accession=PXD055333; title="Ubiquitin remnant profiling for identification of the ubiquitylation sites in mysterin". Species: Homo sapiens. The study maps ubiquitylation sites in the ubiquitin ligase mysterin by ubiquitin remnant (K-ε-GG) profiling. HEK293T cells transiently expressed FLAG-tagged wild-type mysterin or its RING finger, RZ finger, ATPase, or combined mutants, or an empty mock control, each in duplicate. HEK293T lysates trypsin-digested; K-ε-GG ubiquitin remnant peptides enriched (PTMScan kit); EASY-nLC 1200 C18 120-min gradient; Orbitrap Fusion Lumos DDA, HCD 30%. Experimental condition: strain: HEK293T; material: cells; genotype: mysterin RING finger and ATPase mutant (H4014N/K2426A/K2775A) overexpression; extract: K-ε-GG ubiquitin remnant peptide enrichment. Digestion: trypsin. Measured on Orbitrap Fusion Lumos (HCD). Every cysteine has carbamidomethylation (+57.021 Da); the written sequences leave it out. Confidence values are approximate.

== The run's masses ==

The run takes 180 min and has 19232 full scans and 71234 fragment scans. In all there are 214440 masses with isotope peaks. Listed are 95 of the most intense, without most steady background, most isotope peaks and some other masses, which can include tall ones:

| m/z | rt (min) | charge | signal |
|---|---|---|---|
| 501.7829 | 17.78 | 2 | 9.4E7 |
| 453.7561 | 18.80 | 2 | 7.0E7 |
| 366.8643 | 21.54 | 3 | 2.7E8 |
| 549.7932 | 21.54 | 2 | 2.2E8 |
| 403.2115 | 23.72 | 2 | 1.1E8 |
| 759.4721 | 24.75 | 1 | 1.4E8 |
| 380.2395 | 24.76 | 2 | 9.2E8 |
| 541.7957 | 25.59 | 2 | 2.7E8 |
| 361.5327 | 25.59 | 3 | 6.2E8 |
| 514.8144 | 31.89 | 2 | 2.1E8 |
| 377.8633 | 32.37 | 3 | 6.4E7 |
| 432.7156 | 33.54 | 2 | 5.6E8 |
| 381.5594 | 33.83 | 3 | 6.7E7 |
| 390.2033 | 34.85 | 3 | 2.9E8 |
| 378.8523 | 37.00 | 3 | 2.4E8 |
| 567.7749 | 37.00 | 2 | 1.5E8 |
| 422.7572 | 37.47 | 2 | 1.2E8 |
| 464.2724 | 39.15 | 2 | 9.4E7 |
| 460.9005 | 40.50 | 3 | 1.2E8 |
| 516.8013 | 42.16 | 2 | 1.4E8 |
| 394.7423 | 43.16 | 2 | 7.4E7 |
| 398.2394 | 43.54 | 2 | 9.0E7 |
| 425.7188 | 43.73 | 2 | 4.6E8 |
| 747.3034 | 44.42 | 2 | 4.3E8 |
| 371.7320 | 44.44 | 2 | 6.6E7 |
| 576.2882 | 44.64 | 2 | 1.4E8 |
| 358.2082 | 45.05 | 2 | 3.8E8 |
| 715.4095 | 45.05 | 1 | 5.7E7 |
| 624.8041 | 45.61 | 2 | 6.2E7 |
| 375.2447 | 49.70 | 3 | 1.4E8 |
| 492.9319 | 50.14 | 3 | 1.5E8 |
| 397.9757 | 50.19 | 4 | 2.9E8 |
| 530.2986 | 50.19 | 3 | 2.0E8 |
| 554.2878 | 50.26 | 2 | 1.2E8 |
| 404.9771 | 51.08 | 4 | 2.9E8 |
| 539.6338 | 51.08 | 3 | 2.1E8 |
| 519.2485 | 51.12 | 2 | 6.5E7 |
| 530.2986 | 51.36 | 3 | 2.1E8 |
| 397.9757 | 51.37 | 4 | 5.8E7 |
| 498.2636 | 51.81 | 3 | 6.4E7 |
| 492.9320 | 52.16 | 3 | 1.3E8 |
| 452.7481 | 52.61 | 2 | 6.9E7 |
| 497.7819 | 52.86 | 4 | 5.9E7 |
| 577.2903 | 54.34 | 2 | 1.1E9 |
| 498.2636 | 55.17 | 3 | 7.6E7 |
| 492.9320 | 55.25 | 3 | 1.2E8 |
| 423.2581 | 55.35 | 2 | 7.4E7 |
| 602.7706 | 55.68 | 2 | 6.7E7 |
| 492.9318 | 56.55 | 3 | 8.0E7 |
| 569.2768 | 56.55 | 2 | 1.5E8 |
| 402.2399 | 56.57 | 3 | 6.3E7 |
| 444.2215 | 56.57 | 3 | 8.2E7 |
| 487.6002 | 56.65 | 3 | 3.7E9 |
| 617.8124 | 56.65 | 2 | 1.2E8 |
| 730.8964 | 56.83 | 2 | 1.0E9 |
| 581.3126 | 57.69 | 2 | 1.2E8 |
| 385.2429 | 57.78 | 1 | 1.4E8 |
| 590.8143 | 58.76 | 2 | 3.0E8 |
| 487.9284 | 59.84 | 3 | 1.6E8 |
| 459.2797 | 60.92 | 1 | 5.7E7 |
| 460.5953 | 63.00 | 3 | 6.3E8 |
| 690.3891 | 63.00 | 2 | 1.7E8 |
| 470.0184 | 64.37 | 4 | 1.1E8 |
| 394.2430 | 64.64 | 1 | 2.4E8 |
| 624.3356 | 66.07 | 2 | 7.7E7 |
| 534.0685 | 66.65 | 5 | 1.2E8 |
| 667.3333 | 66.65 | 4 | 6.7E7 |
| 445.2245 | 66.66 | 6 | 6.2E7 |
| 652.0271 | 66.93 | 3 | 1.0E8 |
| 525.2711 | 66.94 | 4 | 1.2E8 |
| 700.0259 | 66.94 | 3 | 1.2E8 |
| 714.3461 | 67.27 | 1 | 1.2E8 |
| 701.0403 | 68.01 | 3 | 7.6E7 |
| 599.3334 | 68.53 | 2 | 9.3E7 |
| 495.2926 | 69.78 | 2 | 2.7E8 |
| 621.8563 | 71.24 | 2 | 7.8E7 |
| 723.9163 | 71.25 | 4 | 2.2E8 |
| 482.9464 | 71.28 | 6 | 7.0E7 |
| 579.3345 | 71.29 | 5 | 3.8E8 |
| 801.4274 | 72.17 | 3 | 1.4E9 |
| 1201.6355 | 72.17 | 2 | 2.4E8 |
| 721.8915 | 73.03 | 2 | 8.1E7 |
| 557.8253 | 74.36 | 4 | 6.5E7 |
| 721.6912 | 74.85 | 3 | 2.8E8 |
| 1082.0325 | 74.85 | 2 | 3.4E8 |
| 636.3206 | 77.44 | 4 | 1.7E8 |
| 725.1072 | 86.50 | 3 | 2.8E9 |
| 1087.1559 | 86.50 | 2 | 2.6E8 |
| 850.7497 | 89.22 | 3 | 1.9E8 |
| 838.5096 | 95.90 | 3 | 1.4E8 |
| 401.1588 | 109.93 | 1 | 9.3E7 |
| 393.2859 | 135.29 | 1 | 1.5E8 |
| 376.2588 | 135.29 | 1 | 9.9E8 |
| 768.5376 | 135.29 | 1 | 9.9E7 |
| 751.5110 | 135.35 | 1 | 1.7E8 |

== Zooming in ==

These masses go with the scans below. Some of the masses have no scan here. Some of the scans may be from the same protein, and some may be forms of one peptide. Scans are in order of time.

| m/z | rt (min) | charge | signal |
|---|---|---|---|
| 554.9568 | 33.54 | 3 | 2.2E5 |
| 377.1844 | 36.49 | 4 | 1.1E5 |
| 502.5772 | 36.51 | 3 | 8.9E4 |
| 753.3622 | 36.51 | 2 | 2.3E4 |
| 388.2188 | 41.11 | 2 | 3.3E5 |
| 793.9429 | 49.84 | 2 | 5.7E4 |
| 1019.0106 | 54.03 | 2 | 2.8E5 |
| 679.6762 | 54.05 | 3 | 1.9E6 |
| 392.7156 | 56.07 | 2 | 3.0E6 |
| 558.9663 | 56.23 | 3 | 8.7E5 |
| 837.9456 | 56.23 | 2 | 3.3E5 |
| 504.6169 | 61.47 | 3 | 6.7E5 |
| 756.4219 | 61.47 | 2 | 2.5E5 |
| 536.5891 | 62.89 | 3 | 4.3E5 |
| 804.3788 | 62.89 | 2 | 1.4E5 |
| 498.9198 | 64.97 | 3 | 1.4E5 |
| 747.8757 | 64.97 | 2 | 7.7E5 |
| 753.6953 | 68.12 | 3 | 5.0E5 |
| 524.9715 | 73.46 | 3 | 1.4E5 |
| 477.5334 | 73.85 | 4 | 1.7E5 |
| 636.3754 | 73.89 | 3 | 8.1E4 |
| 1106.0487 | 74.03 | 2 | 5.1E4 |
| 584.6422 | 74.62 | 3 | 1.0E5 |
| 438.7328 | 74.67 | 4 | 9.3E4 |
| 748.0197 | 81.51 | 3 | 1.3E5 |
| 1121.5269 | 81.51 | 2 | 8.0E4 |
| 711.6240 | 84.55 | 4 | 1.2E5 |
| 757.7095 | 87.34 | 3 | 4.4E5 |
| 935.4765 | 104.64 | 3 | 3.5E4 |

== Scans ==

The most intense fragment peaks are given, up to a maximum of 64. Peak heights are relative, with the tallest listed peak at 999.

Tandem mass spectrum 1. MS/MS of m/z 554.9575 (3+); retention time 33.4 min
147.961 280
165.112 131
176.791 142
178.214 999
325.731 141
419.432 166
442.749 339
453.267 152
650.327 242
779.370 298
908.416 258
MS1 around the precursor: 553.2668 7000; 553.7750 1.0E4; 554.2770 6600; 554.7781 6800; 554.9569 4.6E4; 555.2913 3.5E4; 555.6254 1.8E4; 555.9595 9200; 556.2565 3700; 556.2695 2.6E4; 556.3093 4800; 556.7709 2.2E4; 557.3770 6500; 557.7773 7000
Likeliest peptide: REVKK[GG]EEGEAFAR
How sure: low, 50%
Alternative assignments: REVK[GG]KEEGEAFAR (low, 40%)
Localization is not certain.
Source protein: Ras-related protein Rab-2A (RAB2A, P61019)
Peak labels, taking the likeliest candidate:
- 442.749: b6++
- 650.327: y6
- 779.370: y7
- 908.416: y8

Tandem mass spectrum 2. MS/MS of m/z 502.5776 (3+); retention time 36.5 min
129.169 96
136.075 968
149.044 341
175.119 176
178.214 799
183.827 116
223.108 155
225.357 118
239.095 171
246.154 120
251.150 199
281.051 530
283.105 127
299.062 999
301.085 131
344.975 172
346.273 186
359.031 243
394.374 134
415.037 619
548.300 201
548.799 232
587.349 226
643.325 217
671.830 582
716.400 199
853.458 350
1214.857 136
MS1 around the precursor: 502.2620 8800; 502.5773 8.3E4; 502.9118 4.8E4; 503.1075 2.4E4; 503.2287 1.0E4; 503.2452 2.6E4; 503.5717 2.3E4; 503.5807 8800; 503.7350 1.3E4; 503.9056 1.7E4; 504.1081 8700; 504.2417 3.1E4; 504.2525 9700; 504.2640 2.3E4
Likeliest peptide: YSCK[GG]HEEVIAR
How sure: high, 99%
Source protein: Peptide-N(4)-(N-acetyl-beta-glucosaminyl)asparagine amidase (NGLY1, Q96IV0)
Peak labels:
- 136.075: imm. Y
- 175.119: y1
- 223.108: a2
- 246.154: y2
- 548.300: y8++
- 548.799: y8++ 13C
- 587.349: y5
- 671.830: y10++
- 716.400: y6
- 853.458: y7

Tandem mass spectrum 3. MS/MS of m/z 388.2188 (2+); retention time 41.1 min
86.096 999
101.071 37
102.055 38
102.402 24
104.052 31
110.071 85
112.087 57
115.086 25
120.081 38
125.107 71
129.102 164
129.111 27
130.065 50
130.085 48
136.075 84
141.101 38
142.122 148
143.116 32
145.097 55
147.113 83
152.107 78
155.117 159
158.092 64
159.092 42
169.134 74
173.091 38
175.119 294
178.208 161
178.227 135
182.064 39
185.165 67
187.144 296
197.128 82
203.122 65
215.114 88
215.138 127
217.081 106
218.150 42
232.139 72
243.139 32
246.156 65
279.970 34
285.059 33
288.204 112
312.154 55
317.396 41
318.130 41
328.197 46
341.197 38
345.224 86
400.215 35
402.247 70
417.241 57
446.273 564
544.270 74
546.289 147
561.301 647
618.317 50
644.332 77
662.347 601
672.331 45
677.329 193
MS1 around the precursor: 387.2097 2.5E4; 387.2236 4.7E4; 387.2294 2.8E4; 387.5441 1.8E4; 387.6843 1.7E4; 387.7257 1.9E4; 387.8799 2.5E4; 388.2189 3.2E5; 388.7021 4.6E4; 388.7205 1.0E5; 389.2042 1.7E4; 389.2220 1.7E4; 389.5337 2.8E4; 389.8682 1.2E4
Likeliest peptide: none found

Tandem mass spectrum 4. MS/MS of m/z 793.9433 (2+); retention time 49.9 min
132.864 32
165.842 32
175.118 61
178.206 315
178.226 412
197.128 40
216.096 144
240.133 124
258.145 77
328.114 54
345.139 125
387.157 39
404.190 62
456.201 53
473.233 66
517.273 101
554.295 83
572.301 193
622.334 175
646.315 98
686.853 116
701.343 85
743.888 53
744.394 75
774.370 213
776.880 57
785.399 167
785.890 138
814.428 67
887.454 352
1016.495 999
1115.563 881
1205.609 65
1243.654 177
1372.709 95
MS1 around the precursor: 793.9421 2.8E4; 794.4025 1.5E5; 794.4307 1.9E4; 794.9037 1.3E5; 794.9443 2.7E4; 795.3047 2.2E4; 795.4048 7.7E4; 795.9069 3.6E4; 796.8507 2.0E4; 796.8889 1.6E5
Likeliest peptide: no confident match
A peptide near this m/z would explain some peaks: TNEKVELQELNDR/2 at m/z 794.40, with y1 175.118, b2 216.096, b3 345.139, y3 404.190, b4 473.233, y4 517.273, b5 572.301, y5 646.315, b6 701.343, y6 774.370, b7 814.428, y7 887.454, y8 1016.495, y9 1115.563, y11 1372.709

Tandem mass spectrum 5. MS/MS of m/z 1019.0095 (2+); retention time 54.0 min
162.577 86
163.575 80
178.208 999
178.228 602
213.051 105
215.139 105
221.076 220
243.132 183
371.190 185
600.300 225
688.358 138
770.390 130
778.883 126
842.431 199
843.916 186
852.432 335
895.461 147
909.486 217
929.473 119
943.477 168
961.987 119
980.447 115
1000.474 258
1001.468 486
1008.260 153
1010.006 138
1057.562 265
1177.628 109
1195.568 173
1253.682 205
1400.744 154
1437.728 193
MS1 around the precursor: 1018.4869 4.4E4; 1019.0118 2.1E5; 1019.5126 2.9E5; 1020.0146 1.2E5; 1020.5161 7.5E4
Likeliest peptide: LEQTQK[GG]SKPVFSESLSD
How sure: high, 99%
Source protein: Mitochondrial import inner membrane translocase subunit Tim8 A (TIMM8A, O60220)
Peak labels:
- 215.139: a2
- 221.076: y2
- 243.132: b2
- 371.190: b3
- 600.300: b5
- 842.431: b6
- 843.916: b14-NH3++
- 852.432: b14++
- 929.473: b7
- 943.477: b16-H2O++
- 980.447: y9
- 1010.006: parent-H2O++
- 1057.562: b8
- 1195.568: y11
- 1253.682: b10
- 1400.744: b11
- 1437.728: y12

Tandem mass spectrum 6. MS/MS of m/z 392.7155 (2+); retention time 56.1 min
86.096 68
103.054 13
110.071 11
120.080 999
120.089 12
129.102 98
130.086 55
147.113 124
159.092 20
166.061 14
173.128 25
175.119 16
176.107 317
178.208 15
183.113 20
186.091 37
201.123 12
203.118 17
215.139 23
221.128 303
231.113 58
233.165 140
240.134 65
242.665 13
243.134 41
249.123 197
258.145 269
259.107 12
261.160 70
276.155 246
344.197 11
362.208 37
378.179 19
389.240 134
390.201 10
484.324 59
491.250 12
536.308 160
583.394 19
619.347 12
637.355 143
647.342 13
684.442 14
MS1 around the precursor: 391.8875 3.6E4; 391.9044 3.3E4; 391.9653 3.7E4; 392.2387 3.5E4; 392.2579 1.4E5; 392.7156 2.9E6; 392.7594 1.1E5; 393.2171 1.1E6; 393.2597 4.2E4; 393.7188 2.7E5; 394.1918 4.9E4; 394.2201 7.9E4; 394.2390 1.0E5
Likeliest peptide: no confident match

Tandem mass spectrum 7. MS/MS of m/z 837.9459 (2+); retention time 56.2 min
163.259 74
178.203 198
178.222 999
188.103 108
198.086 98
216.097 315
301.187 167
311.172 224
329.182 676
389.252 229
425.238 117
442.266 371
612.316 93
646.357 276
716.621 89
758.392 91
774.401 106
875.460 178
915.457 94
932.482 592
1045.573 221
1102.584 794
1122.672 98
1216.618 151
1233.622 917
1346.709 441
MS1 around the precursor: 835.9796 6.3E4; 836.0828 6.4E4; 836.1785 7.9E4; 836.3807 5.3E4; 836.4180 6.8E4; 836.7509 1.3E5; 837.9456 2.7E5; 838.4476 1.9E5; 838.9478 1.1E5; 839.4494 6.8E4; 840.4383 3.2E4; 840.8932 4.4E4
Likeliest peptide: NTLIMGLGTQGAEK[GG]K
How sure: high, 98%
Source protein: E3 ubiquitin-protein ligase MIB1 (MIB1, Q86YT6)
Peak labels:
- 188.103: a2
- 198.086: b2-H2O
- 216.097: b2
- 301.187: a3
- 311.172: b3-H2O
- 329.182: b3
- 389.252: y2
- 425.238: b4-NH3
- 442.266: b4
- 612.316: b6-H2O
- 646.357: y5
- 774.401: y6
- 875.460: y7
- 915.457: y8-NH3
- 932.482: y8
- 1045.573: y9
- 1102.584: y10
- 1216.618: y11-NH3
- 1233.622: y11
- 1346.709: y12

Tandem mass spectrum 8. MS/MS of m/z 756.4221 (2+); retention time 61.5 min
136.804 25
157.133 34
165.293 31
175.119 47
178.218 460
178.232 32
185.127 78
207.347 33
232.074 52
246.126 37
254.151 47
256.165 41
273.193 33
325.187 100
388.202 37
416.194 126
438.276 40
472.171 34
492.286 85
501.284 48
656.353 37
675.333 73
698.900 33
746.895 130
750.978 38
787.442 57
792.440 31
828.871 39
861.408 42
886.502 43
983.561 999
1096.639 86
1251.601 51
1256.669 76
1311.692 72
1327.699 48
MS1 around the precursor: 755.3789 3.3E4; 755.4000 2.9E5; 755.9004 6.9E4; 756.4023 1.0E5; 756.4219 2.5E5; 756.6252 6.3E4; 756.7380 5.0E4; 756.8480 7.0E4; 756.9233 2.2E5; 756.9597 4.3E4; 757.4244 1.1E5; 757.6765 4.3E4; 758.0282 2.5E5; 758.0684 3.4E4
Likeliest peptide: ALACIPVQELK[GG]R
How sure: high, 99%
Source protein: Peptide-N(4)-(N-acetyl-beta-glucosaminyl)asparagine amidase (NGLY1, Q96IV0)
Peak labels:
- 157.133: a2
- 175.119: y1
- 185.127: b2
- 232.074: int AC
- 256.165: b3
- 325.187: int PVQ
- 388.202: a4
- 416.194: b4
- 492.286: y7++
- 787.442: y5
- 886.502: y6
- 983.561: y7
- 1096.639: y8
- 1256.669: y9
- 1327.699: y10

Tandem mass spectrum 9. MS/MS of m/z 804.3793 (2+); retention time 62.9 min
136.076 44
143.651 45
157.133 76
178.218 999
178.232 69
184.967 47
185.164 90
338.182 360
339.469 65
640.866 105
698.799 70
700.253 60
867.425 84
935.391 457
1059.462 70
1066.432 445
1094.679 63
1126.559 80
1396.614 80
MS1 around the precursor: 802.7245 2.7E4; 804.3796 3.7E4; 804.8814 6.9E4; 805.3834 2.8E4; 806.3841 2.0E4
Likeliest peptide: VLSK[GG]MGYDFDYR
How sure: fairly high, 90%
Source protein: Adenylate cyclase type 9 (ADCY9, O60503)
Peak labels:
- 136.076: imm. Y
- 185.164: a2
- 338.182: y2
- 935.391: y7
- 1066.432: y8

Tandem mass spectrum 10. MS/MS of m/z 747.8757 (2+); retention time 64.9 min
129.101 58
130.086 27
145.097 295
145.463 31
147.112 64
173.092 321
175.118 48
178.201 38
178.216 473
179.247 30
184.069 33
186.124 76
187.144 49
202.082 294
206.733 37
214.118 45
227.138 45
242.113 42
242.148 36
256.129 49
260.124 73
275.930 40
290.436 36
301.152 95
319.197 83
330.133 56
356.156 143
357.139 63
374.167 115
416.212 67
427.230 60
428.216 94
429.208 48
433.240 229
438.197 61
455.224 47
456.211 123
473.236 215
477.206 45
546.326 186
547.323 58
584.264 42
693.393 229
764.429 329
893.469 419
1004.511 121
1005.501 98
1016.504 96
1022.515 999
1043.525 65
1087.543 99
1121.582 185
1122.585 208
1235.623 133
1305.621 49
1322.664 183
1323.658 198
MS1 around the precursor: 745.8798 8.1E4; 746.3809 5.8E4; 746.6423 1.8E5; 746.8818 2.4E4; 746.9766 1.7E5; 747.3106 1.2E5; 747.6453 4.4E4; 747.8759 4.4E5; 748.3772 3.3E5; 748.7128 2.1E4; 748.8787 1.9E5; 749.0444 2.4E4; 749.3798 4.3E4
Likeliest peptide: TASNVEEAFINTAK
How sure: high, 99%
Source protein: Ras-related protein Rab-2A (RAB2A, P61019)
Peak labels:
- 129.101: y1-H2O
- 130.086: y1-NH3
- 145.097: a2
- 147.112: y1
- 173.092: b2
- 186.124: int NV-CO
- 202.082: int SN
- 214.118: int NV
- 242.113: b3-H2O
- 260.124: b3
- 301.152: int SNV
- 319.197: y3
- 356.156: b4-H2O
- 357.139: b4-NH3
- 374.167: b4
- 416.212: y4-NH3
- 433.240: y4
- 455.224: b5-H2O
- 456.211: b5-NH3
- 473.236: b5
- 546.326: y5
- 584.264: b6-H2O
- 693.393: y6
- 764.429: y7
- 893.469: y8
- 1004.511: y9-H2O
- 1022.515: y9
- 1121.582: y10
- 1122.585: y10 13C
- 1235.623: y11
- 1305.621: y12-NH3
- 1322.664: y12
- 1323.658: y12 13C

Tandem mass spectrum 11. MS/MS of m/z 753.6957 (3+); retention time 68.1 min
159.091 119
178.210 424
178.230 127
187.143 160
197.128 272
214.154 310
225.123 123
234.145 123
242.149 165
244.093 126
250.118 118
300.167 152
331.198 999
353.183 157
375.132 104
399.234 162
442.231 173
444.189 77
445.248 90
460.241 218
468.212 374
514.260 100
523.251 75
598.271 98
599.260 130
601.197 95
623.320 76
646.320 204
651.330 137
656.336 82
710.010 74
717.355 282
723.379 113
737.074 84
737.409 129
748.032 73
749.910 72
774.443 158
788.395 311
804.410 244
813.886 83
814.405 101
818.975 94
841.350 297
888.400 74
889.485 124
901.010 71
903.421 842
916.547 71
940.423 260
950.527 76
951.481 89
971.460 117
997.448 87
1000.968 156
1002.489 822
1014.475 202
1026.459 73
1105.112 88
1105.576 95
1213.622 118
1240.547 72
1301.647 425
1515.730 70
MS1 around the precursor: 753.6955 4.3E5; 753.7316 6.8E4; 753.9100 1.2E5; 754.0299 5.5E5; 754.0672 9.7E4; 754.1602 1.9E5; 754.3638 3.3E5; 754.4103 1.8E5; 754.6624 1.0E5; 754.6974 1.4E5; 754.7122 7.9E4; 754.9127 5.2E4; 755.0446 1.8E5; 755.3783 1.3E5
Likeliest peptide: QLQDMQDVGK[GG]VDAAWEPSK
How sure: high, 99%
Source protein: E3 ubiquitin-protein ligase MIB1 (MIB1, Q86YT6)
Peak labels:
- 159.091: imm. W
- 214.154: a2
- 225.123: b2-NH3
- 234.145: y2
- 242.149: b2
- 244.093: int QD
- 300.167: int GK[GG]
- 331.198: y3
- 353.183: b3-NH3
- 375.132: int QDM
- 399.234: int VGK[GG]
- 442.231: y4-H2O
- 444.189: int DAAW
- 460.241: y4
- 468.212: b4-NH3
- 514.260: int DVGK[GG]
- 598.271: b5-H2O
- 646.320: y5
- 651.330: y11++
- 717.355: y6
- 788.395: y7
- 813.886: y14-NH3++
- 841.350: b7-H2O
- 903.421: y8
- 940.423: b8-H2O
- 997.448: b9-H2O
- 1002.489: y9
- 1301.647: y11

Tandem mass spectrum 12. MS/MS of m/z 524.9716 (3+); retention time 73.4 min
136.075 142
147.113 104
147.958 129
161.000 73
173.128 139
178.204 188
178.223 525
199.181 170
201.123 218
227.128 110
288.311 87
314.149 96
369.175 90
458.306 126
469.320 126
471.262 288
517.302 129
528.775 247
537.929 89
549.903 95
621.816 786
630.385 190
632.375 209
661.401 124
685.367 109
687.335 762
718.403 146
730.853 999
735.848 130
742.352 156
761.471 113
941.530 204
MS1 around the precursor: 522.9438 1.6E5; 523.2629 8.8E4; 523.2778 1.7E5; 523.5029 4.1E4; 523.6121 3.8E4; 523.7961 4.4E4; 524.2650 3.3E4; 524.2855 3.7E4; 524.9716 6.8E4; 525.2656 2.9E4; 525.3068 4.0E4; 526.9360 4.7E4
Likeliest peptide: LLK[GG]YPDVIQELK
How sure: fairly high, 90%
Source protein: Metal transporter CNNM4 (CNNM4, Q6P4Q7)
Peak labels:
- 136.075: imm. Y
- 147.113: y1
- 199.181: a2
- 469.320: b3
- 471.262: y8++
- 517.302: y4
- 630.385: y5
- 632.375: b4
- 941.530: y8

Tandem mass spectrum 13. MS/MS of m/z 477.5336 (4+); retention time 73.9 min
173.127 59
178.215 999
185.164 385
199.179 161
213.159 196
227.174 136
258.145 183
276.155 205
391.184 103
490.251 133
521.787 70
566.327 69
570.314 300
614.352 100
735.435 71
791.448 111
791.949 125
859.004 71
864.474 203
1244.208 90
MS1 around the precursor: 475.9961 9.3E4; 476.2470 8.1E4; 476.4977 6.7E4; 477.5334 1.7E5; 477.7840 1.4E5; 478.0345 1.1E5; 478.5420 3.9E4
Likeliest peptide: VLLSK[GG]LPRPWIVDEK
How sure: high, 99%
Source protein: E3 ubiquitin-protein ligase MIB1 (MIB1, Q86YT6)
Peak labels:
- 185.164: a2
- 199.179: int LL-CO
- 213.159: b2
- 227.174: int LL
- 258.145: y2-H2O
- 276.155: y2
- 391.184: y3
- 490.251: y4
- 521.787: y8++
- 570.314: y9++
- 791.448: y12++
- 791.949: y12++ 13C

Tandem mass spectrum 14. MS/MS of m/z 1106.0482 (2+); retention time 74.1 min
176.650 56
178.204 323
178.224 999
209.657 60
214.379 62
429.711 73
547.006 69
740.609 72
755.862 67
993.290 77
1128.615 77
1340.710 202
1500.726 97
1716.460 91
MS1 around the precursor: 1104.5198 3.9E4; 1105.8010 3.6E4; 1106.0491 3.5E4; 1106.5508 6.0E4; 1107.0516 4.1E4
Likeliest peptide: GQSPLDLCPDPNLCK[GG]ALAK
How sure: low, 55%
Source protein: E3 ubiquitin-protein ligase MIB1 (MIB1, Q86YT6), if the peptide is right
Peak labels:
- 1128.615: y9
- 1340.710: y11
- 1500.726: y12

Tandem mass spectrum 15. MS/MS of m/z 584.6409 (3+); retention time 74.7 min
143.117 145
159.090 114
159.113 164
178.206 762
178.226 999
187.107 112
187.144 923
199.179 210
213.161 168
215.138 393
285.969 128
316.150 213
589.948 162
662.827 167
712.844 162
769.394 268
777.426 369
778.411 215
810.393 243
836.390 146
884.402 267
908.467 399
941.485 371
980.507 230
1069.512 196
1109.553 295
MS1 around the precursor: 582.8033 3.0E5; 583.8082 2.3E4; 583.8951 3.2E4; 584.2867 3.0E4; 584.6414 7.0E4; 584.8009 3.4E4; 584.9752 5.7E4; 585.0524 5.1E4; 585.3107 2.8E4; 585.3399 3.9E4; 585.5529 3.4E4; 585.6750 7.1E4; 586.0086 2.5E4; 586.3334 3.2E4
Likeliest peptide: TLISDIEAVK[GG]AGHHF
How sure: fairly high, 90%
Source protein: Tetraspanin-14 (TSPAN14, Q8NG11)
Peak labels:
- 187.144: a2
- 215.138: b2
- 316.150: int ISD
- 712.844: y12++
- 769.394: y13++
- 810.393: y6
- 980.507: y8
- 1109.553: y9

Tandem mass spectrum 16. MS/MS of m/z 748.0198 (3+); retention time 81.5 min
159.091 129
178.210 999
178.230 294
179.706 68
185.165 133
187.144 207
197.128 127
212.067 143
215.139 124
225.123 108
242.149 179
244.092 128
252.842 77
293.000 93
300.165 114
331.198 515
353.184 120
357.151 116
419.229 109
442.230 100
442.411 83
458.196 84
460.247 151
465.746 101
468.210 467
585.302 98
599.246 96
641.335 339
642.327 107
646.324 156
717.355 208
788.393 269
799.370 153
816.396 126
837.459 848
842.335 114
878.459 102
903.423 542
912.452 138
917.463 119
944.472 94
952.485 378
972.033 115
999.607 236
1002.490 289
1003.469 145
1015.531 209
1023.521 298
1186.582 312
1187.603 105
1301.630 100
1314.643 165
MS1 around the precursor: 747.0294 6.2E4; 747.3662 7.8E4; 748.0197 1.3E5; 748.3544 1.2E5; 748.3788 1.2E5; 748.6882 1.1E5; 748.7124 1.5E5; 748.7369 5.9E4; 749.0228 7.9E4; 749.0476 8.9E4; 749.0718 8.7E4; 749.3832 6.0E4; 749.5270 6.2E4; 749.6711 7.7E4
Against scan 11, this peptide measures about 17.03 Da lighter. The peaks in common include scan 11's y3, y4, y5, y6, y7, y8 and y9. Moved by the same mass: that scan's b2 to 225.123.
Likeliest peptide: [Gln->pyro-Glu]-QLQDMQDVGK[GG]VDAAWEPSK
How sure: high, 99%
Source protein: E3 ubiquitin-protein ligase MIB1 (MIB1, Q86YT6)
Peak labels:
- 159.091: imm. W
- 197.128: a2
- 225.123: b2
- 331.198: y3
- 353.184: b3
- 442.230: y4-H2O
- 460.247: y4
- 468.210: b4
- 599.246: b5
- 642.327: y11-H2O++
- 646.324: y5
- 717.355: y6
- 788.393: y7
- 842.335: b7
- 903.423: y8
- 1002.490: y9

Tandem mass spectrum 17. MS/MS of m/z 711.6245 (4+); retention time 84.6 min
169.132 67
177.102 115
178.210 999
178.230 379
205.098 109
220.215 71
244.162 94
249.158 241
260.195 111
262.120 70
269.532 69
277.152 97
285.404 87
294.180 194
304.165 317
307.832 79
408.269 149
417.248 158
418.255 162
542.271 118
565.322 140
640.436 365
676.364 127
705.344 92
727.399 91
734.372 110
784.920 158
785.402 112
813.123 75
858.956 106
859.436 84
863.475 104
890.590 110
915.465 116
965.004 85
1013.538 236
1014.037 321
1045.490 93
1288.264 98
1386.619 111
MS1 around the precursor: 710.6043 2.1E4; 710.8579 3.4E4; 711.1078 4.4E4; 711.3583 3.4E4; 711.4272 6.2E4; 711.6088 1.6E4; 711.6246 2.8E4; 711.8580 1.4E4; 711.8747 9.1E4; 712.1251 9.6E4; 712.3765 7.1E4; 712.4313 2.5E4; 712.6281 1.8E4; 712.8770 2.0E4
Likeliest peptide: LYNQGK[GG]PVNFDDYGDIHIPAVILK
How sure: fairly high, 90%
Source protein: Rho GTPase-activating protein 8 (ARHGAP8, P85298)
Peak labels:
- 249.158: a2
- 260.195: y2
- 277.152: b2
- 640.436: y6
- 727.399: y13++
- 784.920: y14++
- 890.590: y8
- 915.465: b7
- 965.004: y17++
- 1013.538: y18++
- 1014.037: y18++ 13C

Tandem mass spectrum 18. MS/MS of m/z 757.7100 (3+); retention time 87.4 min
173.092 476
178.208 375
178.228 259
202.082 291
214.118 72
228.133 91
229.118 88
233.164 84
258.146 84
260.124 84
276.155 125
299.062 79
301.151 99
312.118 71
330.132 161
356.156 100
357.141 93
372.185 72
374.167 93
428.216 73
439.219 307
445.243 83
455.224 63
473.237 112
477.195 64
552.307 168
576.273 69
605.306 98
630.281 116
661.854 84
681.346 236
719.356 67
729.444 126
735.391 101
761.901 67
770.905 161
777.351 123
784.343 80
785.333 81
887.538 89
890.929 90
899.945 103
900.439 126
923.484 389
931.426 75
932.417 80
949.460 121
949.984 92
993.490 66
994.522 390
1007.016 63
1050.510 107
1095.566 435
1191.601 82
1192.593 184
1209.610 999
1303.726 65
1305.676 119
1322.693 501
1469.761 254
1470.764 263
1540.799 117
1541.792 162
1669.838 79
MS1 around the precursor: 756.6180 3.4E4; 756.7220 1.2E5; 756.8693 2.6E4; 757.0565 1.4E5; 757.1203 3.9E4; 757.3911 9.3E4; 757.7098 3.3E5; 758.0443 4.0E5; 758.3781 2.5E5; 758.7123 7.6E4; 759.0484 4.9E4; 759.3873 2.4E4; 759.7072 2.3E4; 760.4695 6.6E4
Against scan 10, the neutral mass is about 776.37 Da heavier. Recurring here: scan 10's b2, b3, b4 and b5. Moved by the same mass: that scan's y1 to 923.484 (y6 here), y3 to 1095.566 (y8 here), y4 to 1209.610 (y9 here), y5 to 1322.693 (y10 here), y6 to 1469.761 (y11 here).
Likeliest peptide: TASNVEEAFINTAK[GG]EIYEK
How sure: high, 99%
Source protein: Ras-related protein Rab-2A (RAB2A, P61019)
Peak labels:
- 173.092: b2
- 202.082: int SN
- 214.118: int NV
- 228.133: int IN
- 229.118: int VE
- 258.146: y2-H2O
- 260.124: b3
- 276.155: y2
- 301.151: int SNV
- 312.118: int EEA-H2O
- 330.132: int EEA
- 356.156: b4-H2O
- 357.141: b4-NH3
- 372.185: int K[GG]E
- 374.167: b4
- 439.219: y3
- 445.243: a5
- 455.224: b5-H2O
- 473.237: b5
- 477.195: int EEAF
- 552.307: y4
- 605.306: y9++
- 661.854: y10++
- 681.346: y5
- 735.391: y11++
- 761.901: y12-H2O++
- 770.905: y12++
- 784.343: b8-H2O
- 785.333: b8-NH3
- 899.945: y14++
- 900.439: y14++ 13C
- 923.484: y6
- 994.522: y7
- 1095.566: y8
- 1191.601: y9-H2O
- 1192.593: y9-NH3
- 1209.610: y9
- 1305.676: y10-NH3
- 1322.693: y10
- 1469.761: y11
- 1470.764: y11 13C
- 1540.799: y12
- 1541.792: y12 13C
- 1669.838: y13

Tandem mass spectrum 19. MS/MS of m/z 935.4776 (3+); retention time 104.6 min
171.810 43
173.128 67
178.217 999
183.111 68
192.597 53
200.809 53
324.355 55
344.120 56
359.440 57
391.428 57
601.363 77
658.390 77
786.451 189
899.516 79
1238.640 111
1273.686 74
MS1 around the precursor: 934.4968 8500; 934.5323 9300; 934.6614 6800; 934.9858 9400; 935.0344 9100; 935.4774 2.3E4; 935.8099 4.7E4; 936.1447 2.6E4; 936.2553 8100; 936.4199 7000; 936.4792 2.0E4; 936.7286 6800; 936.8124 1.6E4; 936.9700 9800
Likeliest peptide: VTEPYNDLVK[GG]EELNM[Oxidation]IQGALELR
How sure: low, 60%
Source protein: Metal transporter CNNM4 (CNNM4, Q6P4Q7), if the peptide is right
Peak labels:
- 173.128: a2
- 183.111: b2-H2O
- 601.363: y5
- 658.390: y6
- 786.451: y7
- 899.516: y8
- 1273.686: y11

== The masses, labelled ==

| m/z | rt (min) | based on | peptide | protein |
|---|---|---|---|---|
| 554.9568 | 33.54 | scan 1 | REVKK[GG]EEGEAFAR (site uncertain) | RAB2A |
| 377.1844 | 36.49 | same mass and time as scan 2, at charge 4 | YSCK[GG]HEEVIAR | NGLY1 |
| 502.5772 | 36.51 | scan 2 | YSCK[GG]HEEVIAR | NGLY1 |
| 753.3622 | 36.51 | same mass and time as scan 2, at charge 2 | YSCK[GG]HEEVIAR | NGLY1 |
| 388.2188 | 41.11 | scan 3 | unlabelled | - |
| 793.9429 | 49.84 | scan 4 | unlabelled | - |
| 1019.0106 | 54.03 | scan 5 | LEQTQK[GG]SKPVFSESLSD | TIMM8A |
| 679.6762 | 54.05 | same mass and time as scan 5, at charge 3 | LEQTQK[GG]SKPVFSESLSD | TIMM8A |
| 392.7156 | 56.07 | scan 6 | unlabelled | - |
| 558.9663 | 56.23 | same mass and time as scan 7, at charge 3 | NTLIMGLGTQGAEK[GG]K | MIB1 |
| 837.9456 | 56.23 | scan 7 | NTLIMGLGTQGAEK[GG]K | MIB1 |
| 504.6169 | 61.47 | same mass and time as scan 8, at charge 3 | ALACIPVQELK[GG]R | NGLY1 |
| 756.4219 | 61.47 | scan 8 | ALACIPVQELK[GG]R | NGLY1 |
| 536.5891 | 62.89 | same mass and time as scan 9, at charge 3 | VLSK[GG]MGYDFDYR | ADCY9 |
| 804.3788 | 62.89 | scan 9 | VLSK[GG]MGYDFDYR | ADCY9 |
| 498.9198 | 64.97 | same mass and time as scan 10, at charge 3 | TASNVEEAFINTAK | RAB2A |
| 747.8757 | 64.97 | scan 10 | TASNVEEAFINTAK | RAB2A |
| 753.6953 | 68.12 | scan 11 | QLQDMQDVGK[GG]VDAAWEPSK | MIB1 |
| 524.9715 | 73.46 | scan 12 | LLK[GG]YPDVIQELK | CNNM4 |
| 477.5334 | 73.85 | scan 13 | VLLSK[GG]LPRPWIVDEK | MIB1 |
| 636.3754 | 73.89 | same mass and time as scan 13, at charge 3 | VLLSK[GG]LPRPWIVDEK | MIB1 |
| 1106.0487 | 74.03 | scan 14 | GQSPLDLCPDPNLCK[GG]ALAK (uncertain) | MIB1, if the peptide is right |
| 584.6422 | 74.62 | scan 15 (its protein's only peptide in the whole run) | TLISDIEAVK[GG]AGHHF | TSPAN14 (rests on one peptide) |
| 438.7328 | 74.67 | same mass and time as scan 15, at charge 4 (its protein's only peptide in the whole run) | TLISDIEAVK[GG]AGHHF | TSPAN14 (rests on one peptide) |
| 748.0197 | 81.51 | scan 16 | [Gln->pyro-Glu]-QLQDMQDVGK[GG]VDAAWEPSK | MIB1 |
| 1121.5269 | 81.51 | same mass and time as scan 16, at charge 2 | [Gln->pyro-Glu]-QLQDMQDVGK[GG]VDAAWEPSK | MIB1 |
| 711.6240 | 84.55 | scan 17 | LYNQGK[GG]PVNFDDYGDIHIPAVILK | ARHGAP8 |
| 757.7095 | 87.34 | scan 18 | TASNVEEAFINTAK[GG]EIYEK | RAB2A |
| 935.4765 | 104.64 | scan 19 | VTEPYNDLVK[GG]EELNM[Oxidation]IQGALELR (uncertain) | CNNM4, if the peptide is right |

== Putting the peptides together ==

- Scans 1, 10 and 18: 3 peptides of Ras-related protein Rab-2A (RAB2A, P61019). These scans cover residues 127-139 and 152-170 of its 212 residues.
- Scans 2 and 8: 2 peptides of Peptide-N(4)-(N-acetyl-beta-glucosaminyl)asparagine amidase (NGLY1, Q96IV0). These scans cover residues 194-205 and 391-401 of its 654 residues.
- Scans 7, 11, 13 and 16: 3 peptides of E3 ubiquitin-protein ligase MIB1 (MIB1, Q86YT6). These scans cover residues 614-628 and 717-750 of its 1006 residues. Scan 14 may belong here too.